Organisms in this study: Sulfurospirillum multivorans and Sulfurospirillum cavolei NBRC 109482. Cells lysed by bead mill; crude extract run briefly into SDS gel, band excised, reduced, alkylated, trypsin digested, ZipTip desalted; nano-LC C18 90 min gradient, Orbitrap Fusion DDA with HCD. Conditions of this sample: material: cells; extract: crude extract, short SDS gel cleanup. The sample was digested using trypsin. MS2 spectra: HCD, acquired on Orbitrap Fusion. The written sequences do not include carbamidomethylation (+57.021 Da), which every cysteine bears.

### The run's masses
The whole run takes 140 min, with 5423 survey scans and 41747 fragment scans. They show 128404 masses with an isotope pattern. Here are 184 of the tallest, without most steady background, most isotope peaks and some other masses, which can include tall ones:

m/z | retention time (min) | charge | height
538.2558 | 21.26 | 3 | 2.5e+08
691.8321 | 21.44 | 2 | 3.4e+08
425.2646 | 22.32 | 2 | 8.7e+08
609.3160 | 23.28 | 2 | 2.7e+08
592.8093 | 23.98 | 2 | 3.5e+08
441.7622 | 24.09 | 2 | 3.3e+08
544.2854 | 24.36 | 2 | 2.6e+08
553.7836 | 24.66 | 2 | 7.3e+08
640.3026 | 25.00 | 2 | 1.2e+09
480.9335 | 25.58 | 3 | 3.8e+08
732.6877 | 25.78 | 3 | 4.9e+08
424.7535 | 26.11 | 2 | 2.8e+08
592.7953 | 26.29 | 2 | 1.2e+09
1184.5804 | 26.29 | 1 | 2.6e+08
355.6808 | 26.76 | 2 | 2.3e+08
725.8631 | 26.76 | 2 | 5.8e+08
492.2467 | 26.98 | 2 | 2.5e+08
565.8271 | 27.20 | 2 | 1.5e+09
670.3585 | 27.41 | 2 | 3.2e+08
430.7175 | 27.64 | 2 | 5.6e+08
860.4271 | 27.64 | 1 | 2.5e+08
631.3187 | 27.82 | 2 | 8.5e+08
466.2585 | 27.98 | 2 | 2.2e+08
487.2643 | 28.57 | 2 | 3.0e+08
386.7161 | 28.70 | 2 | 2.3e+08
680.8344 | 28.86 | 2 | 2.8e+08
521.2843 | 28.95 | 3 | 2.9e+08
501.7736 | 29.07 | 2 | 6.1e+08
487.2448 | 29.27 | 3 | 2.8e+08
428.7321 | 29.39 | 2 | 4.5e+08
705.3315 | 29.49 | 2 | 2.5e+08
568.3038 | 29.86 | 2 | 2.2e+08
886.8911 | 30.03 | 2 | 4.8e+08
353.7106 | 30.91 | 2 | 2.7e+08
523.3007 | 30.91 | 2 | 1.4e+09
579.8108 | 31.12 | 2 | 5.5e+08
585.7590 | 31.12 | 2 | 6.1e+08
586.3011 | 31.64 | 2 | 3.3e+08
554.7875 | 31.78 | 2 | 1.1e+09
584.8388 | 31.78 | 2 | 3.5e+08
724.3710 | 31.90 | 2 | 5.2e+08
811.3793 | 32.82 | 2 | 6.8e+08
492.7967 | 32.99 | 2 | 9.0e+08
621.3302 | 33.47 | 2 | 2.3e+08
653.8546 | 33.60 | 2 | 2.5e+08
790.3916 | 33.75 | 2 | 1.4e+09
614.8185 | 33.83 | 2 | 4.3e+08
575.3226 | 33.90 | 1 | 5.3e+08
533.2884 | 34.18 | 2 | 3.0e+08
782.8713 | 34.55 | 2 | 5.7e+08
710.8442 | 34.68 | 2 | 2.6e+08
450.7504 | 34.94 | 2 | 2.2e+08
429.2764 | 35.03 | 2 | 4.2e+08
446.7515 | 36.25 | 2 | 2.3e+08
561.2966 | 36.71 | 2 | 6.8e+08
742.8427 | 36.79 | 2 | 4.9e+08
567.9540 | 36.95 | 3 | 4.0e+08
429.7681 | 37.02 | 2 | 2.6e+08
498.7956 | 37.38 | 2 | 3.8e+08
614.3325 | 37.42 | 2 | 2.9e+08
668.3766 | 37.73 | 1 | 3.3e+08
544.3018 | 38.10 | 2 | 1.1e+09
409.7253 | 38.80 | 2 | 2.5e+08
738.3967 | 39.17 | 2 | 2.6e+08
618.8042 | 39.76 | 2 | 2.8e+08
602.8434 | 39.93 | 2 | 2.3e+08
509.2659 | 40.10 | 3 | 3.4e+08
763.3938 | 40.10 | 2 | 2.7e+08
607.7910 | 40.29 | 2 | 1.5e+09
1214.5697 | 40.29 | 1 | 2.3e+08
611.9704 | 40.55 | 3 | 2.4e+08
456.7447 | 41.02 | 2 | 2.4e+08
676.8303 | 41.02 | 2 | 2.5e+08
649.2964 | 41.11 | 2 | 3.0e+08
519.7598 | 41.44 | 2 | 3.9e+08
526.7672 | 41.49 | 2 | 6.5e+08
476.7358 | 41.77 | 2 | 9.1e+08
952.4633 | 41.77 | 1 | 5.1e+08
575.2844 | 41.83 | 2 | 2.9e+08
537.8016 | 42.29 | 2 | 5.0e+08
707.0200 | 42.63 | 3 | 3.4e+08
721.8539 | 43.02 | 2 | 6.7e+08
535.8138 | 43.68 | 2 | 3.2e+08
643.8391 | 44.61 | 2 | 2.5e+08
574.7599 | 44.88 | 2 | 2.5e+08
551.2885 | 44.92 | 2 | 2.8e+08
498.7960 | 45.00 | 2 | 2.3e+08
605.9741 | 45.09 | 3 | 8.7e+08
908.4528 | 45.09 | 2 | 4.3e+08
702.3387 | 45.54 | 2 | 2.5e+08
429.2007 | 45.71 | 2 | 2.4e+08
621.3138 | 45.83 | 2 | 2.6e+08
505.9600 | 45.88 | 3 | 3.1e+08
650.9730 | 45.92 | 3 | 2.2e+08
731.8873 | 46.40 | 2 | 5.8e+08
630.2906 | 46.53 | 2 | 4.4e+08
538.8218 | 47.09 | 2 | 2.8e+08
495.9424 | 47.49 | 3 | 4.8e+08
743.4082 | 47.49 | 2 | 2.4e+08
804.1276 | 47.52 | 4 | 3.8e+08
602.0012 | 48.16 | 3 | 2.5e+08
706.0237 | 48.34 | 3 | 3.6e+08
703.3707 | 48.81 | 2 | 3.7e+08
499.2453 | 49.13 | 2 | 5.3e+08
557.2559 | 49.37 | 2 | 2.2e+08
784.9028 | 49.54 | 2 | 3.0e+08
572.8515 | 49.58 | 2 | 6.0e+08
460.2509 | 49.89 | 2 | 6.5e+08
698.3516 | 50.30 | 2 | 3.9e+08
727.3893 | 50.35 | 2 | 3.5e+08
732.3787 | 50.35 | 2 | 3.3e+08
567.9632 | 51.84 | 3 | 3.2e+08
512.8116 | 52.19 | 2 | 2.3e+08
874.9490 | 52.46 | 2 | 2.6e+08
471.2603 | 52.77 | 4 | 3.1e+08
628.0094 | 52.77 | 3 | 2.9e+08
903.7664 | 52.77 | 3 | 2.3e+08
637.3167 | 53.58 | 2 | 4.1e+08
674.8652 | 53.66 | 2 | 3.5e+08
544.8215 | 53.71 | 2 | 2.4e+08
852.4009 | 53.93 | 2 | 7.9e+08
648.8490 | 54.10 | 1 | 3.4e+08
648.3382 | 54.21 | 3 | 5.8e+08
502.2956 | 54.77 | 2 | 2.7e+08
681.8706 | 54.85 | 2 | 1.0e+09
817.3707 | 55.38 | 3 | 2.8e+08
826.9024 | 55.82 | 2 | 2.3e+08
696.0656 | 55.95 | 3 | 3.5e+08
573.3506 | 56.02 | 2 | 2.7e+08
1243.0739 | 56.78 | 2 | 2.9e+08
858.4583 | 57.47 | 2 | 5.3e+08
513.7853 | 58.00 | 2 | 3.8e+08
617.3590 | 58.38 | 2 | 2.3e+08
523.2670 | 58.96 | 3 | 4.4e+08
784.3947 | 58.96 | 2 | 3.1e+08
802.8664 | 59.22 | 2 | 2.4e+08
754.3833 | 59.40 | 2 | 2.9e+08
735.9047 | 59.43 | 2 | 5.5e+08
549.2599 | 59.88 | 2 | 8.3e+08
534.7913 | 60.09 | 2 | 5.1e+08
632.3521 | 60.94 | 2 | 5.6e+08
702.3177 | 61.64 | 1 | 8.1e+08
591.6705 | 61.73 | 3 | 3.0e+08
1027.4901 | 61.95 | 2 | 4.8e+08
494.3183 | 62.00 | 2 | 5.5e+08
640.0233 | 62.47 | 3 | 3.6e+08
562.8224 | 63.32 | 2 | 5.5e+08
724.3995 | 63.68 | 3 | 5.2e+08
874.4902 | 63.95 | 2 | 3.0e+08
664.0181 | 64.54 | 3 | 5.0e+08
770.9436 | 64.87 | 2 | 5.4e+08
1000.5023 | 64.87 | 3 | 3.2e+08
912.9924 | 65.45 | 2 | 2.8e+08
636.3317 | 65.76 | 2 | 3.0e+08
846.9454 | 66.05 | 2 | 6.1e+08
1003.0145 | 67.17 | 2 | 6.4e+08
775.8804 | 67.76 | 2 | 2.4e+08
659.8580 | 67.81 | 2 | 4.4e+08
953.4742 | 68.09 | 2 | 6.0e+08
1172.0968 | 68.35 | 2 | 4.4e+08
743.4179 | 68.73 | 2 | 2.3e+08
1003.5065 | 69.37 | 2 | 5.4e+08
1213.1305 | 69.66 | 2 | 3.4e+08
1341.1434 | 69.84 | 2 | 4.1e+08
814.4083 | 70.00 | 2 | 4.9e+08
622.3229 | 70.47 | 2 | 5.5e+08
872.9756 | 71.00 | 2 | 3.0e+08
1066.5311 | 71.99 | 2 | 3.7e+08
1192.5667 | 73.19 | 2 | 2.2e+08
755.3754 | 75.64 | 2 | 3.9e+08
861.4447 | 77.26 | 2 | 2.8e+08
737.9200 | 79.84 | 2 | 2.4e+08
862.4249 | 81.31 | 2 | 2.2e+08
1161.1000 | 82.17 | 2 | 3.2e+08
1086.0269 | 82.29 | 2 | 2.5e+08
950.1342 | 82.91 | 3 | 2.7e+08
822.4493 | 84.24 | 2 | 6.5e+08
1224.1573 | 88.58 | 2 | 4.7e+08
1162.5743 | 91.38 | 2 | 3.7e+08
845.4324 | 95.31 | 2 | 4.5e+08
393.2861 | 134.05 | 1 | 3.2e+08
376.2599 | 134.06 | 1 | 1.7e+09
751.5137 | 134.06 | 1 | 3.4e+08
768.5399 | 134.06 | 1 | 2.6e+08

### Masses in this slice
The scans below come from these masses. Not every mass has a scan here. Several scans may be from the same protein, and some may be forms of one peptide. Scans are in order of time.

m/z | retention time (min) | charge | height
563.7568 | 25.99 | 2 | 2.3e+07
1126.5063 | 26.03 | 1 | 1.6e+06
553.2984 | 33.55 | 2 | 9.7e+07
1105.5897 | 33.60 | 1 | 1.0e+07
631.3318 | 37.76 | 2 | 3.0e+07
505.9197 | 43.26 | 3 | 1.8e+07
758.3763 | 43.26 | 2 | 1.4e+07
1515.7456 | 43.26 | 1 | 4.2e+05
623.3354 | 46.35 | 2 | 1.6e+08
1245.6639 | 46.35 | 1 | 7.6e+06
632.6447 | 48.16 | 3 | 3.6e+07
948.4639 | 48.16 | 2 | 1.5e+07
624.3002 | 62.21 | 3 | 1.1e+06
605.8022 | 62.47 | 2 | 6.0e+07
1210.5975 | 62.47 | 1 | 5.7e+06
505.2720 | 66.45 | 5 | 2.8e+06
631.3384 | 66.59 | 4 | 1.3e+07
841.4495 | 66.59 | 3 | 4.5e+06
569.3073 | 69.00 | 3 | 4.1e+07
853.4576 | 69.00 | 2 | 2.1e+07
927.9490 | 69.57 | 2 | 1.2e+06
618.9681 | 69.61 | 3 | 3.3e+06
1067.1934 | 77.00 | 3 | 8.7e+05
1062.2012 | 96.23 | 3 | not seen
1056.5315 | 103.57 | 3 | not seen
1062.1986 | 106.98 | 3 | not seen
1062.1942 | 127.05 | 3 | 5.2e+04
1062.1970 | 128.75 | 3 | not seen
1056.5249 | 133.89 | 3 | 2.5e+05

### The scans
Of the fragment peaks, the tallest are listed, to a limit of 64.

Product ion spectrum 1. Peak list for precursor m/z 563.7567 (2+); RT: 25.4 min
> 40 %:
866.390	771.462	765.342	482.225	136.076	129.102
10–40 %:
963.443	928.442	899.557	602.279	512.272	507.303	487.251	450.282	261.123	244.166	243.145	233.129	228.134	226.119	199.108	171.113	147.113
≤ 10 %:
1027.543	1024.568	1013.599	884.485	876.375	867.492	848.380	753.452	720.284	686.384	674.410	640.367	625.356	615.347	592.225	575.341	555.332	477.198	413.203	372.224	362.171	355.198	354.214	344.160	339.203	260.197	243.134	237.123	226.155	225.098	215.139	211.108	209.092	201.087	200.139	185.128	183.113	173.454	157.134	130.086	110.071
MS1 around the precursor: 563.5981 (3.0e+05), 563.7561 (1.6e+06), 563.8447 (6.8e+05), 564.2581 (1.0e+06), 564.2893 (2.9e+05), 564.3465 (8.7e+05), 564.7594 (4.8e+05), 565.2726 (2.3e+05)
Fragment annotation: 147.113 y1 +K, 244.166 y2 +P, 372.224 y3 +Q, 487.251 y4 +D, 602.279 y5 +D, 765.342 y6 +Y, 866.390 y7 +T, 963.443 y8 +P, 482.225 y8++, 261.123 b2 +YP, 362.171 b3 +T, 129.102 y1-H2O, 130.086 y1-NH3, 226.155 y2-H2O, 354.214 y3-H2O, 355.198 y3-NH3, 848.380 y7-H2O, 344.160 b3-H2O, 233.129 a2, 171.113 internal-PT-CO, 199.108 internal-PT, 226.119 internal-QP, 477.198 internal-PTYD, 592.225 internal-PTYDD, 720.284 internal-PTYDDQ, 136.076 Imm-Y
Proposed peptide: YPTYDDQPK
Estimated confidence: 99%
Alternatives: none
From: Formate dehydrogenase, catalytic subunit alpha FdhA (fdhA3, A0AA86AQU3)
Likely co-fragmented peptide: INKPVSEVIK (2+), giving 228.134 b2, 260.197 y2, 575.341 y5, 674.410 y6, 771.462 y7, 867.492 b8, 899.557 y8, 1013.599 y9

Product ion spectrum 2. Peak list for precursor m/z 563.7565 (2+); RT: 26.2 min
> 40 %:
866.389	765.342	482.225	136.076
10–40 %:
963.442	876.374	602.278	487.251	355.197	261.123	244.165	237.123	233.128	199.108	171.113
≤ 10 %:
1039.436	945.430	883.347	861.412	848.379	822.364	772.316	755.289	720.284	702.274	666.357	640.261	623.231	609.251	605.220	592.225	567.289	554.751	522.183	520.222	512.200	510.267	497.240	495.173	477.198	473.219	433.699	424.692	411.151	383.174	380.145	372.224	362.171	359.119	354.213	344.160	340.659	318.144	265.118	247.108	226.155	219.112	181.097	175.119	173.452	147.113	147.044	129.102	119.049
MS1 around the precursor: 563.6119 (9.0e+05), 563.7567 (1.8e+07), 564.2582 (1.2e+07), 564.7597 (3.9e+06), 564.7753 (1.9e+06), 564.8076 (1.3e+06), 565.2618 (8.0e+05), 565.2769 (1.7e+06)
The same precursor as scan 1. The peaks in common include that scan's y2, y3, y4, y5, y6, y7, y8 and y8++.
Fragment annotation: 147.113 y1 +K, 244.165 y2 +P, 372.224 y3 +Q, 487.251 y4 +D, 602.278 y5 +D, 765.342 y6 +Y, 383.174 y6++, 866.389 y7 +T, 433.699 y7++, 963.442 y8 +P, 482.225 y8++, 261.123 b2 +YP, 362.171 b3 +T, 640.261 b5 +YD, 755.289 b6 +D, 883.347 b7 +Q, 129.102 y1-H2O, 226.155 y2-H2O, 354.213 y3-H2O, 355.197 y3-NH3, 848.379 y7-H2O, 424.692 y7-H2O++, 945.430 y8-H2O, 473.219 y8-H2O++, 344.160 b3-H2O, 233.128 a2, 554.751 p-H2O++, 171.113 internal-PT-CO, 181.097 internal-PT-H2O, 199.108 internal-PT, 237.123 internal-TY-CO, 247.108 internal-TY-H2O, 265.118 internal-TY, 359.119 internal-DDQ, 380.145 internal-TYD, 477.198 internal-PTYD, 495.173 internal-TYDD, 522.183 internal-YDDQ, 592.225 internal-PTYDD, 720.284 internal-PTYDDQ, 136.076 Imm-Y
Proposed peptide: YPTYDDQPK
Estimated confidence: 99%
Alternatives: none
From: Formate dehydrogenase, catalytic subunit alpha FdhA (fdhA3, A0AA86AQU3)

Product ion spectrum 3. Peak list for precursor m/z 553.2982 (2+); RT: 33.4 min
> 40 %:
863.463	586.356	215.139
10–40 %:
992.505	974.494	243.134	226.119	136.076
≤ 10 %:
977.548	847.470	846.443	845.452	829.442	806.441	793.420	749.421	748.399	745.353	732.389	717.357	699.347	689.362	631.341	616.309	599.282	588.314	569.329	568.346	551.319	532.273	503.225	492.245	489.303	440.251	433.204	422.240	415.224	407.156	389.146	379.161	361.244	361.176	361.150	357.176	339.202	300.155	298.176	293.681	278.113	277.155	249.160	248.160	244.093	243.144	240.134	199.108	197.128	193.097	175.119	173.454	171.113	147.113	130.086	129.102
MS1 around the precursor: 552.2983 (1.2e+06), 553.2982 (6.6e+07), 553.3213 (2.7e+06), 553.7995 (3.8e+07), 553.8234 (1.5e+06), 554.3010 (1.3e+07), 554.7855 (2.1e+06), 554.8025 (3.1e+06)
Fragment annotation: 147.113 y1 +K, 248.160 y2 +T, 361.244 y3 +L, 489.303 y4 +Q, 586.356 y5 +P, 293.681 y5++, 749.421 y6 +Y, 806.441 y7 +G, 863.463 y8 +G, 992.505 y9 +E, 243.134 b2 +IE, 300.155 b3 +G, 357.176 b4 +G, 745.353 b7 +YPQ, 129.102 y1-H2O, 130.086 y1-NH3, 568.346 y5-H2O, 569.329 y5-NH3, 732.389 y6-NH3, 845.452 y8-H2O, 846.443 y8-NH3, 974.494 y9-H2O, 599.282 b6-H2O, 215.139 a2, 717.357 a7, 226.119 internal-PQ, 244.093 internal-EGG, 278.113 internal-GGY, 339.202 internal-PQL, 407.156 internal-EGGY, 440.251 internal-PQLT, 136.076 Imm-Y
Proposed peptide: IEGGYPQLTK
Estimated confidence: 99%
Alternatives: none
From: Formate dehydrogenase, catalytic subunit alpha FdhA (fdhA3, A0AA86AQU3)

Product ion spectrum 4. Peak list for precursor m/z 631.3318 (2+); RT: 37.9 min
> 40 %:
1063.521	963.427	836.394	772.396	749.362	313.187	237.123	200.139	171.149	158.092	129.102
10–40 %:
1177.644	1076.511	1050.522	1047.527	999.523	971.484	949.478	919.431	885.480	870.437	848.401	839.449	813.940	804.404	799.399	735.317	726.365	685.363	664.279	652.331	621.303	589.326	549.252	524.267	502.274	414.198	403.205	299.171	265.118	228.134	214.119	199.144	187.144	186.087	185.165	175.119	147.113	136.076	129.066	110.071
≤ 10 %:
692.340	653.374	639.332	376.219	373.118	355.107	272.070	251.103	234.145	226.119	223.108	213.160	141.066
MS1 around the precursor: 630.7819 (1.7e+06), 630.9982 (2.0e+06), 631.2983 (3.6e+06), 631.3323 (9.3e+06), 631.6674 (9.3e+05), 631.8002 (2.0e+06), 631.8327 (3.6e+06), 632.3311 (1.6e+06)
Fragment annotation: 175.119 y1 +R, 621.303 y5, 692.340 y6 +A, 749.362 y7 +G, 836.394 y8 +S, 949.478 y9 +L, 1063.521 y10 +N, 199.144 b2 +VV, 313.187 b3 +N, 158.092 y1-NH3, 685.363 y7-CH4SO, 772.396 y8-CH4SO, 885.480 y9-CH4SO, 999.523 y10-CH4SO, 171.149 a2
Proposed peptide: VVNLSGAGM[+15.9949]LER
Estimated confidence: 99%
Alternatives: none
From: Formate dehydrogenase, catalytic subunit alpha FdhA (fdhA3, A0AA86AQU3)
Likely co-fragmented peptide: NALDLADADESK (2+), giving 147.113 y1, 186.087 b2, 234.145 y2, 299.171 b3, 414.198 b4, 549.252 y5, 664.279 y6, 735.317 y7, 848.401 y8, 963.427 y9, 1076.511 y10

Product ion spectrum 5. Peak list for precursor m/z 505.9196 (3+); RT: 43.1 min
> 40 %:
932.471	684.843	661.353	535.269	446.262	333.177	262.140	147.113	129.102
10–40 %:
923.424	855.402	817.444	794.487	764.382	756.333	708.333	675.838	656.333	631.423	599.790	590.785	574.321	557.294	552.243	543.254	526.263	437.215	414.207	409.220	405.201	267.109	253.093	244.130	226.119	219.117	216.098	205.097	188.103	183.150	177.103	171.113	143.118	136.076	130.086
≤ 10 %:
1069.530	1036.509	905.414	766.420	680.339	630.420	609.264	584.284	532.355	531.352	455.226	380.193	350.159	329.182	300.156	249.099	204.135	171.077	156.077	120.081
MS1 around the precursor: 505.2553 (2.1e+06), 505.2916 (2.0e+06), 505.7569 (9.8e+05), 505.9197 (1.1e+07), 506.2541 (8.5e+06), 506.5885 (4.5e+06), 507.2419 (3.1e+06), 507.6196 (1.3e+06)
Fragment annotation: 147.113 y1 +K, 262.140 y2 +D, 333.177 y3 +A, 446.262 y4 +I, 574.321 y5 +Q, 661.353 y6 +S, 817.444 y8 +GV, 932.471 y9 +N[+0.9840], 1069.530 y10 +H, 535.269 y10++, 599.790 y11++ +E, 656.333 y12++ +L, 684.843 y13++ +G, 205.097 b2 +FG, 584.284 b5 +LEH, 350.159 b6++ +N[+0.9840], 756.333 b7 +G, 855.402 b8 +V, 129.102 y1-H2O, 130.086 y1-NH3, 244.130 y2-H2O, 557.294 y5-NH3, 526.263 y10-H2O++, 590.785 y11-H2O++, 675.838 y13-H2O++, 177.103 a2, 143.118 internal-GL-CO, 171.113 internal-GL, 188.103 internal-SQ-CO, 216.098 internal-SQ, 249.099 internal-EH-H2O, 253.093 internal-HN[+0.9840], 267.109 internal-EH, 300.156 internal-GLE, 329.182 internal-SQI, 380.193 internal-LEH, 437.215 internal-GLEH, 120.081 Imm-F
Proposed peptide: FGLEHN[+0.9840]GVSQIADK
Estimated confidence: 99%
Alternatives: none
From: Formate dehydrogenase, catalytic subunit alpha FdhA (fdhA3, A0AA86AQU3)

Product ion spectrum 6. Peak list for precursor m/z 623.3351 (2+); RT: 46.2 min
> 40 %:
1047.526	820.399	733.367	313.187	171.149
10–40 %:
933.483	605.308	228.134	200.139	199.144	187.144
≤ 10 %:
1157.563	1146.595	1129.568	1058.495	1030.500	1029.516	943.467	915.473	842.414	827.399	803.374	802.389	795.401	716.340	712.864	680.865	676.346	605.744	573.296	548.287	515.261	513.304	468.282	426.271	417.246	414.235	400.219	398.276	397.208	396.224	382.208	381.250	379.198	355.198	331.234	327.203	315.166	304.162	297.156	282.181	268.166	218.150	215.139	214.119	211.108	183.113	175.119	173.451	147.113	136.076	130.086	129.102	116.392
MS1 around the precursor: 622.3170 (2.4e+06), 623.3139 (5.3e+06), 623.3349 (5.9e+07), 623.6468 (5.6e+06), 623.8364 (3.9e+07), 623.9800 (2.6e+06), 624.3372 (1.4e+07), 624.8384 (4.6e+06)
Compared with scan 4, the neutral mass is about 15.99 Da lighter. Recurring here: scan 4's b2, b3 and y1. Shifted by that mass: scan 4's y5 to 605.308, y6 to 676.346, y7 to 733.367, y8 to 820.399, y9 to 933.483.
Fragment annotation: 175.119 y1 +R, 304.162 y2 +E, 417.246 y3 +L, 548.287 y4 +M, 605.308 y5 +G, 676.346 y6 +A, 733.367 y7 +G, 820.399 y8 +S, 933.483 y9 +L, 1047.526 y10 +N, 1146.595 y11 +V, 199.144 b2 +VV, 313.187 b3 +N, 426.271 b4 +L, 513.304 b5 +S, 400.219 y3-NH3, 716.340 y7-NH3, 802.389 y8-H2O, 803.374 y8-NH3, 915.473 y9-H2O, 1029.516 y10-H2O, 1030.500 y10-NH3, 515.261 y10-H2O++, 1129.568 y11-NH3, 171.149 a2, 398.276 a4, 200.139 internal-NL-CO, 214.119 internal-VN, 228.134 internal-NL, 297.156 internal-NLS-H2O, 315.166 internal-NLS, 327.203 internal-VNL, 414.235 internal-VNLS
Proposed peptide: VVNLSGAGMLER
Estimated confidence: 99%
Alternatives: none
From: Formate dehydrogenase, catalytic subunit alpha FdhA (fdhA3, A0AA86AQU3)

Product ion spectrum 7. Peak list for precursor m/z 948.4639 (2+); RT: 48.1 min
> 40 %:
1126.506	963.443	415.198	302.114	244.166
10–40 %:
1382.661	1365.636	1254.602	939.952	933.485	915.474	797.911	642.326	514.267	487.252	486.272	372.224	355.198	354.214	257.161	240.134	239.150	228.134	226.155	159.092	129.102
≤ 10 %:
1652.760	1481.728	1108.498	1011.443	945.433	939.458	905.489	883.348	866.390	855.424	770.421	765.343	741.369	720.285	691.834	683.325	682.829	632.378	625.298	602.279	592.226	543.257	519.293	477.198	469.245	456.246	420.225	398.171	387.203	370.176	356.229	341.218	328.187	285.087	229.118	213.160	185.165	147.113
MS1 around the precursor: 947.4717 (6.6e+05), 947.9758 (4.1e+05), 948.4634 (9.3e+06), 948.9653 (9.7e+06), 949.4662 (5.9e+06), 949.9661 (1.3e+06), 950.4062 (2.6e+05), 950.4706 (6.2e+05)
Compared with scan 1, this peptide measures about 769.41 Da heavier. Recurring here: scan 1's y1, y2, y3, y4, y5, y6, y7 and y8.
Fragment annotation: 147.113 y1 +K, 244.166 y2 +P, 372.224 y3 +Q, 487.252 y4 +D, 602.279 y5 +D, 765.343 y6 +Y, 866.390 y7 +T, 963.443 y8 +P, 1126.506 y9 +Y, 1254.602 y10 +K, 1382.661 y11 +Q, 691.834 y11++, 1481.728 y12 +V, 741.369 y12++, 797.911 y13++ +L, 855.424 y14++ +D, 302.114 b2 +WD, 415.198 b3 +L, 514.267 b4 +V, 642.326 b5 +Q, 770.421 b6 +K, 933.485 b7 +Y, 1652.760 b13, 129.102 y1-H2O, 226.155 y2-H2O, 354.214 y3-H2O, 355.198 y3-NH3, 469.245 y4-H2O, 945.433 y8-H2O, 1108.498 y9-H2O, 1365.636 y11-NH3, 682.829 y11-H2O++, 683.325 y11-NH3++, 625.298 b5-NH3, 915.474 b7-H2O, 387.203 a3, 486.272 a4, 905.489 a7, 939.458 p-H2O++, 939.952 p-NH3++, 185.165 internal-LV-CO, 213.160 internal-LV, 228.134 internal-VQ, 229.118 internal-DL, 257.161 internal-QK, 328.187 internal-DLV, 341.218 internal-LVQ, 356.229 internal-VQK, 420.225 internal-QKY, 456.246 internal-DLVQ, 477.198 internal-PTYD, 519.293 internal-VQKY, 592.226 internal-PTYDD, 720.285 internal-PTYDDQ, 159.092 Imm-W
Proposed peptide: WDLVQKYPTYDDQPK
Estimated confidence: 99%
Alternatives: none
From: Formate dehydrogenase, catalytic subunit alpha FdhA (fdhA3, A0AA86AQU3)

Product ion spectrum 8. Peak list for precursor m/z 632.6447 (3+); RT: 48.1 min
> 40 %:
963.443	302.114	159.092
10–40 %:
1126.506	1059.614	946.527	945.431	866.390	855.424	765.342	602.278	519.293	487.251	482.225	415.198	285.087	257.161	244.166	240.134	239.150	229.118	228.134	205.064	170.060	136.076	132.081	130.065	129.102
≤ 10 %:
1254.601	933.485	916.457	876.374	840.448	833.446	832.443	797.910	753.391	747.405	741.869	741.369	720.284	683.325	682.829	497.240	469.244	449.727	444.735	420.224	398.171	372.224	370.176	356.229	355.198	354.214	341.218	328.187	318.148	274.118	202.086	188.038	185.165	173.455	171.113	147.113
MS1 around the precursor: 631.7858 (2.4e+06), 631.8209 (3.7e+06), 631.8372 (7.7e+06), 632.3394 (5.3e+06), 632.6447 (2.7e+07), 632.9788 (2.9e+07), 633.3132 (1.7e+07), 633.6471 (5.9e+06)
The same neutral mass as scan 7, in a different charge state and at about the same time. The peaks in common include that scan's y6, y7, y8, y9, y10, y12++, y13++ and y14++.
Fragment annotation: 147.113 y1 +K, 244.166 y2 +P, 372.224 y3 +Q, 487.251 y4 +D, 602.278 y5 +D, 765.342 y6 +Y, 866.390 y7 +T, 963.443 y8 +P, 482.225 y8++, 1126.506 y9 +Y, 1254.601 y10 +K, 741.369 y12++ +VQ, 797.910 y13++ +L, 855.424 y14++ +D, 302.114 b2 +WD, 415.198 b3 +L, 933.485 b7, 129.102 y1-H2O, 354.214 y3-H2O, 355.198 y3-NH3, 469.244 y4-H2O, 945.431 y8-H2O, 682.829 y11-H2O++, 683.325 y11-NH3++, 753.391 b6-NH3, 916.457 b7-NH3, 274.118 a2, 228.134 internal-VQ, 229.118 internal-DL, 257.161 internal-QK, 328.187 internal-DLV, 341.218 internal-LVQ, 356.229 internal-VQK, 420.224 internal-QKY, 519.293 internal-VQKY, 720.284 internal-PTYDDQ, 136.076 Imm-Y, 159.092 Imm-W, 741.869 y12++ isotope
Proposed peptide: WDLVQKYPTYDDQPK
Estimated confidence: 99%
Alternatives: none
From: Formate dehydrogenase, catalytic subunit alpha FdhA (fdhA3, A0AA86AQU3)

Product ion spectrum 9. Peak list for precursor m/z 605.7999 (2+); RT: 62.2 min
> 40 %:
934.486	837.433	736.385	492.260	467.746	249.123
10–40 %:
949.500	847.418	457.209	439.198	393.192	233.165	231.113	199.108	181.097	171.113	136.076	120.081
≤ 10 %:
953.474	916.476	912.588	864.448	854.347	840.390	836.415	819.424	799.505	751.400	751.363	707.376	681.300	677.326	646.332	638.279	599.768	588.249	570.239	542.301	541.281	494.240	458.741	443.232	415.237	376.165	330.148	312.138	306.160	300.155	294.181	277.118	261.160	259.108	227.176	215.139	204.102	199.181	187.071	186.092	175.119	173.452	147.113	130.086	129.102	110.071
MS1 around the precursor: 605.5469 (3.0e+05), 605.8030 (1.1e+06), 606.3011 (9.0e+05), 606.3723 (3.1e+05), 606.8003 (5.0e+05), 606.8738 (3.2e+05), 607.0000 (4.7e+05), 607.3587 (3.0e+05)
Fragment annotation: 175.119 y1 +R, 306.160 y2 +M, 393.192 y3 +S, 492.260 y4 +V, 736.385 y6 +ML, 837.433 y7 +T, 934.486 y8 +P, 467.746 y8++, 541.281 y9++ +F, 277.118 b2 +EF, 376.165 y3-NH3, 819.424 y7-H2O, 916.476 y8-H2O, 458.741 y8-H2O++, 259.108 b2-H2O, 457.209 b4-H2O, 588.249 b5-H2O, 249.123 a2, 171.113 internal-PT-CO, 181.097 internal-PT-H2O, 199.108 internal-PT, 312.138 internal-PTM-H2O, 330.148 internal-PTM, 443.232 internal-PTML, 542.301 internal-PTMLV, 120.081 Imm-F
Proposed peptide: EFPTMLVSMR
Estimated confidence: 99%
Alternatives: none
From: Formate dehydrogenase, catalytic subunit alpha FdhA (fdhA3, A0AA86AQU3)

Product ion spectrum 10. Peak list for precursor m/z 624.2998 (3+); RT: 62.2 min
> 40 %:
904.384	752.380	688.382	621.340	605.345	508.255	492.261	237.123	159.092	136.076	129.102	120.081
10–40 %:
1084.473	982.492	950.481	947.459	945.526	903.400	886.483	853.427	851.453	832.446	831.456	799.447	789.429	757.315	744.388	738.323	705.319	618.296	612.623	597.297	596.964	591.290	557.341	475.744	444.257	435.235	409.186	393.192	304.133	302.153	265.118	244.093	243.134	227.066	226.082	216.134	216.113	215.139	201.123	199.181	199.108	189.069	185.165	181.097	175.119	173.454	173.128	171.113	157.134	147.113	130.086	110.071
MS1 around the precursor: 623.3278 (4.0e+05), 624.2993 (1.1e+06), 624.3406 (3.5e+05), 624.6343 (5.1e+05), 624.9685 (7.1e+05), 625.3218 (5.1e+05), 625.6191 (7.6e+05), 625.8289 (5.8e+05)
Fragment annotation: 175.119 y1 +R, 409.186 y3 +SM[+15.9949], 508.255 y4 +V, 621.340 y5 +L, 752.380 y6 +M, 853.427 y7 +T, 950.481 y8 +P, 475.744 y8++, 244.093 b2 +QD, 444.257 y4-CH4SO, 557.341 y5-CH4SO, 688.382 y6-CH4SO, 789.429 y7-CH4SO, 886.483 y8-CH4SO, 226.082 b2-H2O, 227.066 b2-NH3, 757.315 b6-NH3, 903.400 b7-H2O, 904.384 b7-NH3, 618.296 p-H2O+++, 120.081 Imm-F, 159.092 Imm-W
Proposed peptide: QDWSKEFPTMLVSM[+15.9949]R
Estimated confidence: 65%
Alternatives: QDWSKEFPTM[+15.9949]LVSMR, 30%
These differ only in where the modification sits.
From: Formate dehydrogenase, catalytic subunit alpha FdhA (fdhA3, A0AA86AQU3)

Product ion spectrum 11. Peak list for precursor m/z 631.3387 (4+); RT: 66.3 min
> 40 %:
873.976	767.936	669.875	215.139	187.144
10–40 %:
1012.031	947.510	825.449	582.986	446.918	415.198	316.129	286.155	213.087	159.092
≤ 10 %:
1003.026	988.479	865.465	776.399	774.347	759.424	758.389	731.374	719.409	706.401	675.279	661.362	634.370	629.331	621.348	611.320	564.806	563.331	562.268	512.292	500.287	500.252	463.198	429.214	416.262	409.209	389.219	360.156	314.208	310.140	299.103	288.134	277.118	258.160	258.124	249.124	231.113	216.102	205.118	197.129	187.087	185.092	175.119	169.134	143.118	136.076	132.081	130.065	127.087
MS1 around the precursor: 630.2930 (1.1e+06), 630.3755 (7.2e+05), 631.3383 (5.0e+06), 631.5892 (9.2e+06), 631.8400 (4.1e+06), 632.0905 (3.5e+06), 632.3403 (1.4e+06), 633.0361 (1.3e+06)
Fragment annotation: 175.119 y1 +R, 706.401 y6, 564.806 y9++ +HRE, 621.348 y10++ +L, 669.875 y11++ +P, 446.918 y11+++, 719.409 y12++ +V, 767.936 y13++ +P, 512.292 y13+++, 825.449 y14++ +D, 873.976 y15++ +P, 582.986 y15+++, 947.510 y16++ +F, 1012.031 y17++ +E, 215.139 b2 +TI, 314.208 b3 +V, 500.287 b4 +W, 629.331 b5 +E, 776.399 b6 +F, 988.479 b8 +PD, 661.362 y11-NH3++, 759.424 y13-NH3++, 865.465 y15-NH3++, 1003.026 y17-H2O++, 197.129 b2-H2O, 611.320 b5-H2O, 758.389 b6-H2O, 187.144 a2, 185.092 internal-SP, 213.087 internal-PD, 249.124 internal-EF-CO, 258.160 internal-VW-CO, 277.118 internal-EF, 286.155 internal-VW, 288.134 internal-WE-CO, 310.140 internal-PDP, 316.129 internal-WE, 360.156 internal-FPD, 409.209 internal-PDPV, 415.198 internal-VWE, 463.198 internal-WEF, 562.268 internal-VWEF, 159.092 Imm-W
Proposed peptide: TIVWEFPDPVPLHREPIHSPR
Estimated confidence: 99%
Alternatives: none
From: Formate dehydrogenase, catalytic subunit alpha FdhA (fdhA3, A0AA86AQU3)

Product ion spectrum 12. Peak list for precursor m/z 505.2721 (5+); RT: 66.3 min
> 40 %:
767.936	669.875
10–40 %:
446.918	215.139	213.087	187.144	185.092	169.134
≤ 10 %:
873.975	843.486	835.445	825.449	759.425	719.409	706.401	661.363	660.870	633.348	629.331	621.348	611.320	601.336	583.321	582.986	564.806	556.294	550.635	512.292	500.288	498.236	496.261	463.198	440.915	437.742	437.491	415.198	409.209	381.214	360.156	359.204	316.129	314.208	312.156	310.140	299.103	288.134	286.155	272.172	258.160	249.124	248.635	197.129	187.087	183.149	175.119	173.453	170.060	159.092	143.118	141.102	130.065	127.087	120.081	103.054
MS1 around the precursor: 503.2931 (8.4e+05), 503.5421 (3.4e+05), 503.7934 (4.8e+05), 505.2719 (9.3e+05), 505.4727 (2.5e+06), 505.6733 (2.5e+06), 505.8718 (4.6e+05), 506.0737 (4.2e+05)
The same neutral mass as scan 11, at another charge and at about the same time. Recurring here: that scan's y11++, y11+++, y12++, y13++, y13+++, y14++, y15++ and y15+++.
Fragment annotation: 175.119 y1 +R, 272.172 y2 +P, 359.204 y3 +S, 496.261 y4 +H, 248.635 y4++, 706.401 y6 +PI, 835.445 y7 +E, 564.806 y9++ +HR, 621.348 y10++ +L, 669.875 y11++ +P, 446.918 y11+++, 719.409 y12++ +V, 767.936 y13++ +P, 512.292 y13+++, 825.449 y14++ +D, 550.635 y14+++, 873.975 y15++ +P, 582.986 y15+++, 215.139 b2 +TI, 314.208 b3 +V, 500.288 b4 +W, 629.331 b5 +E, 556.294 y9-NH3++, 660.870 y11-H2O++, 661.363 y11-NH3++, 759.425 y13-NH3++, 197.129 b2-H2O, 611.320 b5-H2O, 187.144 a2, 601.336 a5, 185.092 internal-SP, 213.087 internal-PD, 258.160 internal-VW-CO, 286.155 internal-VW, 288.134 internal-WE-CO, 310.140 internal-PDP, 312.156 internal-DPV, 316.129 internal-WE, 360.156 internal-FPD, 409.209 internal-PDPV, 415.198 internal-VWE, 463.198 internal-WEF, 633.348 internal-PLHRE, 120.081 Imm-F, 159.092 Imm-W, 583.321 y15+++ isotope
Proposed peptide: TIVWEFPDPVPLHREPIHSPR
Estimated confidence: 99%
Alternatives: none
From: Formate dehydrogenase, catalytic subunit alpha FdhA (fdhA3, A0AA86AQU3)

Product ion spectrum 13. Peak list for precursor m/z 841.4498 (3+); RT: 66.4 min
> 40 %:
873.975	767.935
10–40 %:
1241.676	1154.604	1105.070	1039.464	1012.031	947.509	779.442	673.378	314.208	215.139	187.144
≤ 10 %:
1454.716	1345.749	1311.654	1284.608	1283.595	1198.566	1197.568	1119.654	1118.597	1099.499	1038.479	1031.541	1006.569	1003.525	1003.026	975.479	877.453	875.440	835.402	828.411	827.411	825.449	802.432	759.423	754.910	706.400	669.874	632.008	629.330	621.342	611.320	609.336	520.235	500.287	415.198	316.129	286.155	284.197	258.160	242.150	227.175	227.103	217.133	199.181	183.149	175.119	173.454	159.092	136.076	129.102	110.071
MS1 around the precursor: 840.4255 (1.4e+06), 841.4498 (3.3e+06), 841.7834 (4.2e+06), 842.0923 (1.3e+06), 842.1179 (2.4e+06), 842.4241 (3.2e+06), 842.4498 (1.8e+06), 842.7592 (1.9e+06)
Same neutral mass as scan 11, in a different charge state and at about the same time. Recurring here: that scan's y6, y10++, y11++, y13++, y14++, y15++, y16++ and y17++.
Fragment annotation: 175.119 y1 +R, 706.400 y6, 621.342 y10++, 669.874 y11++ +P, 767.935 y13++ +PV, 825.449 y14++ +D, 873.975 y15++ +P, 947.509 y16++ +F, 1012.031 y17++ +E, 1105.070 y18++ +W, 1154.604 y19++ +V, 215.139 b2 +TI, 314.208 b3 +V, 500.287 b4 +W, 629.330 b5 +E, 759.423 y13-NH3++, 1003.026 y17-H2O++, 1003.525 y17-NH3++, 611.320 b5-H2O, 187.144 a2, 227.103 internal-EP, 258.160 internal-VW-CO, 286.155 internal-VW, 316.129 internal-WE, 415.198 internal-VWE, 110.071 Imm-H, 159.092 Imm-W
Proposed peptide: TIVWEFPDPVPLHREPIHSPR
Estimated confidence: 99%
Alternatives: none
From: Formate dehydrogenase, catalytic subunit alpha FdhA (fdhA3, A0AA86AQU3)
Likely co-fragmented peptide: SSYPELNIGIATVYR (2+), giving 609.336 y5, 779.442 y7, 1006.569 y9, 1119.654 y10, 1345.749 y12

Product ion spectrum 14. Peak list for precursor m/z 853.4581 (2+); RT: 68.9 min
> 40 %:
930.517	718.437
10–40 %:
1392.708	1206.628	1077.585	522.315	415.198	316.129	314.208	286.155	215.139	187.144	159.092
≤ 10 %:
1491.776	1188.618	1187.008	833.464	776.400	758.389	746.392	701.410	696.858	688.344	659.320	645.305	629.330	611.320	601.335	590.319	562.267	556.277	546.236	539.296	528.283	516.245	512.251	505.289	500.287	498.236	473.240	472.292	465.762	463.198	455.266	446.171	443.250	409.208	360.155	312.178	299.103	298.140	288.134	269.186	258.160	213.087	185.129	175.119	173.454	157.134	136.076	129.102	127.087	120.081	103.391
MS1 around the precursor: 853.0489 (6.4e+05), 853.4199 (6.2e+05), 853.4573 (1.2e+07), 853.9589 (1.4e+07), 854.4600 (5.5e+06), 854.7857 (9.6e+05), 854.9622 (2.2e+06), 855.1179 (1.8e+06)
Relative to scan 12, the neutral mass is about 816.42 Da lighter. The peaks in common include that scan's b2, b3, b4, b5 and y1. Shifted by that mass, divided by the ion's charge: that scan's y15++ to 465.762 (y8++ here).
Fragment annotation: 175.119 y1 +R, 312.178 y2 +H, 522.315 y4 +PL, 718.437 y6 +PV, 833.464 y7 +D, 930.517 y8 +P, 465.762 y8++, 1077.585 y9 +F, 539.296 y9++, 1206.628 y10 +E, 1392.708 y11 +W, 696.858 y11++, 1491.776 y12 +V, 746.392 y12++, 215.139 b2 +TI, 314.208 b3 +V, 500.287 b4 +W, 629.330 b5 +E, 776.400 b6 +F, 505.289 y4-NH3, 701.410 y6-NH3, 1188.618 y10-H2O, 688.344 y11-NH3++, 611.320 b5-H2O, 758.389 b6-H2O, 187.144 a2, 472.292 a4, 601.335 a5, 213.087 internal-PD, 258.160 internal-VW-CO, 286.155 internal-VW, 288.134 internal-WE-CO, 316.129 internal-WE, 360.155 internal-FPD, 409.208 internal-PDPV, 415.198 internal-VWE, 463.198 internal-WEF, 528.283 internal-IVWE, 562.267 internal-VWEF, 120.081 Imm-F, 159.092 Imm-W
Proposed peptide: TIVWEFPDPVPLHR
Estimated confidence: 99%
Alternatives: none
From: Formate dehydrogenase, catalytic subunit alpha FdhA (fdhA3, A0AA86AQU3)

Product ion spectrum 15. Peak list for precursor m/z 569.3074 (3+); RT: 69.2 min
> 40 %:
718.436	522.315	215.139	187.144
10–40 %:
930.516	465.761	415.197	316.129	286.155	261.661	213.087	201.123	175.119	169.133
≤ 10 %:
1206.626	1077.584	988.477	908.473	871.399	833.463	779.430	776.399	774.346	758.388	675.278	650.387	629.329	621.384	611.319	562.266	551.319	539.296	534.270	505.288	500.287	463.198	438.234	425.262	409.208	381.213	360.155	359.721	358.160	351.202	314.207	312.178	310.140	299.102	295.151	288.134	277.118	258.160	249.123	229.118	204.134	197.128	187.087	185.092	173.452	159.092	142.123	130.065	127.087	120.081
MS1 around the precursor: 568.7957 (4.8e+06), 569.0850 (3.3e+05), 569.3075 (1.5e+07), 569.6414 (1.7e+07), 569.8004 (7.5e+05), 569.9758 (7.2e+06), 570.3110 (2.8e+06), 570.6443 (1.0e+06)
Same neutral mass as scan 14, in a different charge state and at about the same time. The peaks in common include scan 14's y4, y6, y7, y8, y8++, y9, y9++ and y10.
Fragment annotation: 175.119 y1 +R, 312.178 y2 +H, 425.262 y3 +L, 522.315 y4 +P, 261.661 y4++, 621.384 y5 +V, 718.436 y6 +P, 359.721 y6++, 833.463 y7 +D, 930.516 y8 +P, 465.761 y8++, 1077.584 y9 +F, 539.296 y9++, 1206.626 y10 +E, 215.139 b2 +TI, 314.207 b3 +V, 500.287 b4 +W, 629.329 b5 +E, 776.399 b6 +F, 988.477 b8 +PD, 295.151 y2-NH3, 505.288 y4-NH3, 197.128 b2-H2O, 611.319 b5-H2O, 758.388 b6-H2O, 187.144 a2, 185.092 internal-PD-CO, 213.087 internal-PD, 249.123 internal-EF-CO, 258.160 internal-VW-CO, 277.118 internal-EF, 286.155 internal-VW, 288.134 internal-WE-CO, 310.140 internal-PDP, 316.129 internal-WE, 360.155 internal-FPD, 409.208 internal-PDPV, 415.197 internal-VWE, 463.198 internal-WEF, 562.266 internal-VWEF, 120.081 Imm-F, 159.092 Imm-W
Proposed peptide: TIVWEFPDPVPLHR
Estimated confidence: 99%
Alternatives: none
From: Formate dehydrogenase, catalytic subunit alpha FdhA (fdhA3, A0AA86AQU3)

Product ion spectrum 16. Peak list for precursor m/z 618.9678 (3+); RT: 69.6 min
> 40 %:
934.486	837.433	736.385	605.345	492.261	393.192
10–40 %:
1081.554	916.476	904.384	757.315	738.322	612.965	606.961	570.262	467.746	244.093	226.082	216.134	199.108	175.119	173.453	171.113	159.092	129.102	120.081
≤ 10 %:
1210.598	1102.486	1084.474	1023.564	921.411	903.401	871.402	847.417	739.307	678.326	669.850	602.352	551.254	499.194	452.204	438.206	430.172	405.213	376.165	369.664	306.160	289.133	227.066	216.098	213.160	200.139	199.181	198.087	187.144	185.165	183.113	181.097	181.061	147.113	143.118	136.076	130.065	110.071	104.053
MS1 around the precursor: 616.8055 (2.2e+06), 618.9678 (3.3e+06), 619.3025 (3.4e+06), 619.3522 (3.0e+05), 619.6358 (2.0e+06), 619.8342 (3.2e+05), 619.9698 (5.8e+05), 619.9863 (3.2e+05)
Relative to scan 9, this peptide measures about 644.30 Da heavier. Shared peaks include that scan's y1, y2, y3, y4, y6, y7, y8 and y8++. Moved by the same mass: scan 9's b2 to 921.411 (b7 here).
Fragment annotation: 175.119 y1 +R, 306.160 y2 +M, 393.192 y3 +S, 492.261 y4 +V, 605.345 y5 +L, 736.385 y6 +M, 837.433 y7 +T, 934.486 y8 +P, 467.746 y8++, 1081.554 y9 +F, 1210.598 y10 +E, 669.850 y11++ +K, 244.093 b2 +QD, 430.172 b3 +W, 921.411 b7, 289.133 y2-NH3, 376.165 y3-NH3, 916.476 y8-H2O, 226.082 b2-H2O, 227.066 b2-NH3, 499.194 b4-H2O, 757.315 b6-NH3, 903.401 b7-H2O, 904.384 b7-NH3, 452.204 b7-H2O++, 1102.486 b9-NH3, 551.254 b9-H2O++, 216.098 a2, 612.965 p-H2O+++, 171.113 internal-PT-CO, 181.097 internal-PT-H2O, 185.165 internal-LV-CO, 199.108 internal-PT, 213.160 internal-LV, 216.134 internal-SK, 405.213 internal-KEF, 104.053 Imm-M, 120.081 Imm-F, 159.092 Imm-W
Proposed peptide: QDWSKEFPTMLVSMR
Estimated confidence: 99%
Alternatives: none
From: Formate dehydrogenase, catalytic subunit alpha FdhA (fdhA3, A0AA86AQU3)

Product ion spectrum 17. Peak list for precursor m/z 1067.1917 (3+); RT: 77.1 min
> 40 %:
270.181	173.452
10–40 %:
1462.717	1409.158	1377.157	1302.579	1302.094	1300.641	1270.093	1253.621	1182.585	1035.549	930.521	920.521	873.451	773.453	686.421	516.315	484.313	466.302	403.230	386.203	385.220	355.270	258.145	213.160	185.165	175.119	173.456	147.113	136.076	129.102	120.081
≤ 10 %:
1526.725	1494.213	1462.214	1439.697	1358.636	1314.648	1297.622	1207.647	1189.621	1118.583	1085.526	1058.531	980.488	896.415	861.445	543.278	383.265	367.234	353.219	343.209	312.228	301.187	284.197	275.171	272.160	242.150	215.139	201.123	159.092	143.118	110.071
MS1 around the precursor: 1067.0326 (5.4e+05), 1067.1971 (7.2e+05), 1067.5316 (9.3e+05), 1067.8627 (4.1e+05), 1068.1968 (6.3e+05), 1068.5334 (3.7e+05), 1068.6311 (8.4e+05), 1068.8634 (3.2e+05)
Fragment annotation: 147.113 y1 +K, 275.171 y2 +Q, 403.230 y3 +Q, 516.315 y4 +I, 686.421 y6 +GI, 773.453 y7 +S, 920.521 y8 +F, 1035.549 y9 +D, 1182.585 y10 +M[+15.9949], 1253.621 y11 +A, 1439.697 y12 +W, 1526.725 y13 +S, 1302.094 y23++, 1358.636 y24++ +L, 1409.158 y25++ +T, 1494.213 y27++ +GI, 213.160 b2 +VL, 270.181 b3 +G, 383.265 b4 +I, 484.313 b5 +T, 129.102 y1-H2O, 258.145 y2-NH3, 385.220 y3-H2O, 386.203 y3-NH3, 1118.583 y10-CH4SO, 1189.621 y11-CH4SO, 1270.093 y23-CH4SO++, 1377.157 y25-CH4SO++, 1462.214 y27-CH4SO++, 466.302 b5-H2O, 185.165 a2, 355.270 a4, 201.123 internal-LS, 215.139 internal-IT, 242.150 internal-IQ, 272.160 internal-GIT, 284.197 internal-LGI, 120.081 Imm-F, 159.092 Imm-W, 1462.717 y27-CH4SO++ isotope
Proposed peptide: VLGITLSEEEKAQM[+15.9949]GASWAM[+15.9949]DFSGIIQQK
Estimated confidence: 99%
Alternatives: none
From: Formate dehydrogenase, catalytic subunit alpha FdhA (fdhA3, A0AA86AQU3)

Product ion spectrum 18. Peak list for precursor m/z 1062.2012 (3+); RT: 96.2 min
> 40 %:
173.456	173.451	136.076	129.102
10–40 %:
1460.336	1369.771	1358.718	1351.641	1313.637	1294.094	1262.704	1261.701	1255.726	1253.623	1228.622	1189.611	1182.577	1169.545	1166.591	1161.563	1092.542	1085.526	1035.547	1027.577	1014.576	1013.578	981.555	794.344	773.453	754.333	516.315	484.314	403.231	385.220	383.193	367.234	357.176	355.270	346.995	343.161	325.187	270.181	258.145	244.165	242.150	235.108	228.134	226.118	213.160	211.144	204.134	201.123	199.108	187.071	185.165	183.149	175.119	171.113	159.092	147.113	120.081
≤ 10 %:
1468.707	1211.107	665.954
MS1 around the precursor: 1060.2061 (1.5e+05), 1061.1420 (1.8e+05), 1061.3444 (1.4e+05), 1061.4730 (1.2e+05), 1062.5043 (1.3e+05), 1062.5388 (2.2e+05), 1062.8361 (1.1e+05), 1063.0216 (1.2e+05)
Fragment annotation: 147.113 y1 +K, 403.231 y3 +QQ, 516.315 y4 +I, 773.453 y7 +SGI, 1035.547 y9 +DF, 1182.577 y10 +M[+15.9949], 1253.623 y11 +A, 1294.094 y23++, 213.160 b2 +VL, 270.181 b3 +G, 484.314 b5 +IT, 129.102 y1-H2O, 258.145 y2-NH3, 385.220 y3-H2O, 185.165 a2, 120.081 Imm-F, 159.092 Imm-W
Proposed peptide: VLGITLSEEEKAQMGASWAM[+15.9949]DFSGIIQQK via the M+1 peak
Estimated confidence: 85%
Alternatives: something else, 15%
From: Formate dehydrogenase, catalytic subunit alpha FdhA (fdhA3, A0AA86AQU3)

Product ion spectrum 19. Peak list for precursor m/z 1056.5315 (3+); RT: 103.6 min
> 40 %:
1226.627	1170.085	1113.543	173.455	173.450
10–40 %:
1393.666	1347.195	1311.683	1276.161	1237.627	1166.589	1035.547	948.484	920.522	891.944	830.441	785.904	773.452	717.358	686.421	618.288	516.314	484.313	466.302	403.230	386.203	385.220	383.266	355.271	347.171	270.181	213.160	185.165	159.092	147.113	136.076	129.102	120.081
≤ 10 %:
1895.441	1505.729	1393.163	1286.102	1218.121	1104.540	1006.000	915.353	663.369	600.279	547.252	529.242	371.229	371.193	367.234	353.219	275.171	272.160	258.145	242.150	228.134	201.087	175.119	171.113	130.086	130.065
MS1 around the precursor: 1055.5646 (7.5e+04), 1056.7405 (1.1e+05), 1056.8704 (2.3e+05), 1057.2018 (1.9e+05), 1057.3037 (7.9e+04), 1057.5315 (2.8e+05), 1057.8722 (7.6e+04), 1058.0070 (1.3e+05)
Relative to scan 17, this peptide measures about 31.98 Da lighter. The peaks in common include that scan's y1, y2, y3, y4, y6, y7, y8 and y9. Shifted by that mass, divided by the ion's charge: that scan's y23++ to 1286.102, y25++ to 1393.163.
Fragment annotation: 147.113 y1 +K, 275.171 y2 +Q, 403.230 y3 +Q, 516.314 y4 +I, 686.421 y6 +GI, 773.452 y7 +S, 920.522 y8 +F, 1035.547 y9 +D, 1166.589 y10 +M, 1237.627 y11 +A, 1113.543 y20++, 1286.102 y23++ +SEE, 1393.163 y25++ +TL, 213.160 b2 +VL, 270.181 b3 +G, 383.266 b4 +I, 484.313 b5 +T, 129.102 y1-H2O, 130.086 y1-NH3, 258.145 y2-NH3, 385.220 y3-H2O, 386.203 y3-NH3, 1104.540 y20-H2O++, 466.302 b5-H2O, 185.165 a2, 355.271 a4, 171.113 internal-LG, 242.150 internal-IQ, 272.160 internal-GIT, 371.229 internal-SGII, 120.081 Imm-F, 159.092 Imm-W, 1393.666 y25++ isotope
Proposed peptide: VLGITLSEEEKAQMGASWAMDFSGIIQQK
Estimated confidence: 99%
Alternatives: none
From: Formate dehydrogenase, catalytic subunit alpha FdhA (fdhA3, A0AA86AQU3)

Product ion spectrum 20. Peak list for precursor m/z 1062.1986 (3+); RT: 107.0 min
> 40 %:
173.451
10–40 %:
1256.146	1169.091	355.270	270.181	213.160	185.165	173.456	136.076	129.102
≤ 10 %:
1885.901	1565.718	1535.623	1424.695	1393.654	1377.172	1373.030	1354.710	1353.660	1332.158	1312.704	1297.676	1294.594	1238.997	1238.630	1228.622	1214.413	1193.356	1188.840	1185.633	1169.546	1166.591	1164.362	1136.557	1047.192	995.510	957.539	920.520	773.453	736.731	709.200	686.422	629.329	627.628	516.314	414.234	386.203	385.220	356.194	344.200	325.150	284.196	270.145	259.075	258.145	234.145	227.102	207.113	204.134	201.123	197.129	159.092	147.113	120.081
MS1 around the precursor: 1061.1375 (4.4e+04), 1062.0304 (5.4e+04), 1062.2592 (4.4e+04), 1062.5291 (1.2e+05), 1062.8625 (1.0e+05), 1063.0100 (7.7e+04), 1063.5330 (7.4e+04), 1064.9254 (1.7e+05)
Fragment annotation: 147.113 y1 +K, 516.314 y4 +IQQ, 686.422 y6 +GI, 773.453 y7 +S, 920.520 y8 +F, 1166.591 y10 +MD, 213.160 b2 +VL, 270.181 b3 +G, 129.102 y1-H2O, 258.145 y2-NH3, 385.220 y3-H2O, 386.203 y3-NH3, 185.165 a2, 284.196 internal-LGI, 120.081 Imm-F, 159.092 Imm-W
Proposed peptide: VLGITLSEEEKAQM[+15.9949]GASWAMDFSGIIQQK via the M+1 peak
Estimated confidence: 60%
Alternatives: VLGITLSEEEKAQMGASW[+15.9949]AMDFSGIIQQK via the M+1 peak, 25%; something else, 15%
These differ only in where the modification sits.
From: Formate dehydrogenase, catalytic subunit alpha FdhA (fdhA3, A0AA86AQU3)

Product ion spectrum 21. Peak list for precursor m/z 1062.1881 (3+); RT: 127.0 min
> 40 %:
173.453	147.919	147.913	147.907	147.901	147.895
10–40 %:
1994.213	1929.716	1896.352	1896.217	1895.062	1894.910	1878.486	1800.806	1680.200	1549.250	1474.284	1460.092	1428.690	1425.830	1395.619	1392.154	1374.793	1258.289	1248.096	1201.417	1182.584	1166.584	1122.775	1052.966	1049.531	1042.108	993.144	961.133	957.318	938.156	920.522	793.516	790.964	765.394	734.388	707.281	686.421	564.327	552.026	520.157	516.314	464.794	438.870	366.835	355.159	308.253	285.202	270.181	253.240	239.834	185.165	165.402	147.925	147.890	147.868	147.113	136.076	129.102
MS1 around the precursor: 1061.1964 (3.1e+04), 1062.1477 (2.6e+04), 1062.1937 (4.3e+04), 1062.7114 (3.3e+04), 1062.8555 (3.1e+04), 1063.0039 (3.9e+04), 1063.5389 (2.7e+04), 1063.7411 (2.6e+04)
Fragment annotation: 147.113 y1 +K, 516.314 y4 +IQQ, 686.421 y6 +GI, 920.522 y8 +FS, 1182.584 y10 +M[+15.9949]D, 270.181 b3 +VLG, 129.102 y1-H2O, 185.165 a2
Proposed peptide: VLGITLSEEEKAQ[+0.9840]MGASWAM[+15.9949]DFSGIIQQK
Estimated confidence: 30%
Alternatives: VLGITLSEEEKAQMGASWAM[+15.9949]DFSGIIQQK via the M+1 peak, 25%; something else, 45%
The extra dalton could be deamidation or an isotope peak.
From: Formate dehydrogenase, catalytic subunit alpha FdhA (fdhA3, A0AA86AQU3), if the peptide is right

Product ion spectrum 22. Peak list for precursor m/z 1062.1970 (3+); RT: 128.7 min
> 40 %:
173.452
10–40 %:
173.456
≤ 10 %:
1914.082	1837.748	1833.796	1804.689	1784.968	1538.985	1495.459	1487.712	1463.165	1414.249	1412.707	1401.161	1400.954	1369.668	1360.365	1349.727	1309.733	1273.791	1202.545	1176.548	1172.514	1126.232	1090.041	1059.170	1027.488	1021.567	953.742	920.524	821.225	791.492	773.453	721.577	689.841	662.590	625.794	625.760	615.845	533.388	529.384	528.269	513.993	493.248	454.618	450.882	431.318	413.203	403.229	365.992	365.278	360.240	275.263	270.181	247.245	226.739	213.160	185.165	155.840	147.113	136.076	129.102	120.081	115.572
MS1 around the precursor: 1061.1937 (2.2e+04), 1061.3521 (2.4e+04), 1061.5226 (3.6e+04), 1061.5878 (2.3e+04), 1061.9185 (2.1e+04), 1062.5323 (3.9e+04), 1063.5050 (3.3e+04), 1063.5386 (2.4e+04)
Fragment annotation: 147.113 y1 +K, 403.229 y3 +QQ, 773.453 y7, 920.524 y8 +F, 1401.161 y25++, 213.160 b2 +VL, 270.181 b3 +G, 129.102 y1-H2O, 185.165 a2, 120.081 Imm-F
Proposed peptide: VLGITLSEEEKAQMGASWAM[+15.9949]DFSGIIQQK via the M+1 peak
Estimated confidence: 40%
Alternatives: VLGITLSEEEKAQM[+15.9949]GASWAMDFSGIIQQK via the M+1 peak, 35%; VLGITLSEEEKAQMGASW[+15.9949]AMDFSGIIQQK via the M+1 peak, 10%
These differ only in where the modification sits.
From: Formate dehydrogenase, catalytic subunit alpha FdhA (fdhA3, A0AA86AQU3)

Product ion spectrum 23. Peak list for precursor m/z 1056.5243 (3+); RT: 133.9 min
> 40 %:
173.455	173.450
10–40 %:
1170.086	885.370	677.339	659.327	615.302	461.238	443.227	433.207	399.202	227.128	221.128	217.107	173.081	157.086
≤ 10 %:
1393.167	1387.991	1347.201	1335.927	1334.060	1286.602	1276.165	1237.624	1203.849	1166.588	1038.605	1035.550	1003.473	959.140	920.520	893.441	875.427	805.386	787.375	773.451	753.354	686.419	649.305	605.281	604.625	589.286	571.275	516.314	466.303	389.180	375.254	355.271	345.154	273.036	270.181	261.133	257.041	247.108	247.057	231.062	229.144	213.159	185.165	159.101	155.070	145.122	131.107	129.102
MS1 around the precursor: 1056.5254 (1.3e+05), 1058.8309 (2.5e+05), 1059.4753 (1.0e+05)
Same precursor as scan 19, but 30 min later. The peaks in common include that scan's y4, y6, y7, y8, y9, y10, y11 and y25++.
Fragment annotation: 516.314 y4, 686.419 y6 +GI, 773.451 y7 +S, 920.520 y8 +F, 1035.550 y9 +D, 1166.588 y10 +M, 1237.624 y11 +A, 1393.167 y25++, 213.159 b2 +VL, 270.181 b3 +G, 129.102 y1-H2O, 466.303 b5-H2O, 185.165 a2
Proposed peptide: VLGITLSEEEKAQMGASWAMDFSGIIQQK
Estimated confidence: 90%
Alternatives: none
From: Formate dehydrogenase, catalytic subunit alpha FdhA (fdhA3, A0AA86AQU3)

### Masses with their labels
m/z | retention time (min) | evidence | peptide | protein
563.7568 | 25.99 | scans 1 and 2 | YPTYDDQPK | fdhA3
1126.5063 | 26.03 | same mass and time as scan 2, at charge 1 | YPTYDDQPK | fdhA3
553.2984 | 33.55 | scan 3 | IEGGYPQLTK | fdhA3
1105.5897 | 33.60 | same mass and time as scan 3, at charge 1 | IEGGYPQLTK | fdhA3
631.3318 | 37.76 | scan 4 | VVNLSGAGM[+15.9949]LER | fdhA3
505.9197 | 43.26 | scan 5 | FGLEHN[+0.9840]GVSQIADK | fdhA3
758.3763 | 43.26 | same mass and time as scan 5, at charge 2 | FGLEHN[+0.9840]GVSQIADK | fdhA3
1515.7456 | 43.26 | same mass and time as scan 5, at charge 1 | FGLEHN[+0.9840]GVSQIADK | fdhA3
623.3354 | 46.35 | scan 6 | VVNLSGAGMLER | fdhA3
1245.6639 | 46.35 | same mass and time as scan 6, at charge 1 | VVNLSGAGMLER | fdhA3
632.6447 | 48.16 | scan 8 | WDLVQKYPTYDDQPK | fdhA3
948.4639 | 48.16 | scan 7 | WDLVQKYPTYDDQPK | fdhA3
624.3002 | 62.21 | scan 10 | QDWSKEFPTMLVSM[+15.9949]R (site uncertain) | fdhA3
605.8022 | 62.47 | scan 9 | EFPTMLVSMR | fdhA3
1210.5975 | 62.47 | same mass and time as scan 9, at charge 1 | EFPTMLVSMR | fdhA3
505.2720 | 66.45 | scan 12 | TIVWEFPDPVPLHREPIHSPR | fdhA3
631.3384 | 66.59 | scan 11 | TIVWEFPDPVPLHREPIHSPR | fdhA3
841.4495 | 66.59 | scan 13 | TIVWEFPDPVPLHREPIHSPR | fdhA3
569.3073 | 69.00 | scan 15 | TIVWEFPDPVPLHR | fdhA3
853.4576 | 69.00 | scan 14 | TIVWEFPDPVPLHR | fdhA3
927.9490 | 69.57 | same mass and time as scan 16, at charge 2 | QDWSKEFPTMLVSMR | fdhA3
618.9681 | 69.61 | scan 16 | QDWSKEFPTMLVSMR | fdhA3
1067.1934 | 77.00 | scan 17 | VLGITLSEEEKAQM[+15.9949]GASWAM[+15.9949]DFSGIIQQK | fdhA3
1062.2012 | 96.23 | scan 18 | VLGITLSEEEKAQMGASWAM[+15.9949]DFSGIIQQK via the M+1 peak | fdhA3
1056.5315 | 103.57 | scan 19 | VLGITLSEEEKAQMGASWAMDFSGIIQQK | fdhA3
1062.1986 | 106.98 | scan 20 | VLGITLSEEEKAQM[+15.9949]GASWAMDFSGIIQQK via the M+1 peak (site uncertain) | fdhA3
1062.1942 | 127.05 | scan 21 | VLGITLSEEEKAQ[+0.9840]MGASWAM[+15.9949]DFSGIIQQK (only a guess) | fdhA3, if the peptide is right
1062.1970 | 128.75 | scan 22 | VLGITLSEEEKAQMGASWAM[+15.9949]DFSGIIQQK via the M+1 peak (site uncertain) | fdhA3
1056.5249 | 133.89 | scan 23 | VLGITLSEEEKAQMGASWAMDFSGIIQQK | fdhA3

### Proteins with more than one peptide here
- Scans 1, 2, 3, 4, 5, 6, 7, 8, 9, 10, 11, 12, 13, 14, 15, 16, 17, 18, 19, 20, 22 and 23: 10 peptides of Formate dehydrogenase, catalytic subunit alpha FdhA (fdhA3, A0AA86AQU3). These scans cover residues 672-685, 694-703, 709-737, 753-788 and 803-829 of its 945 residues. Scan 21 may belong here too.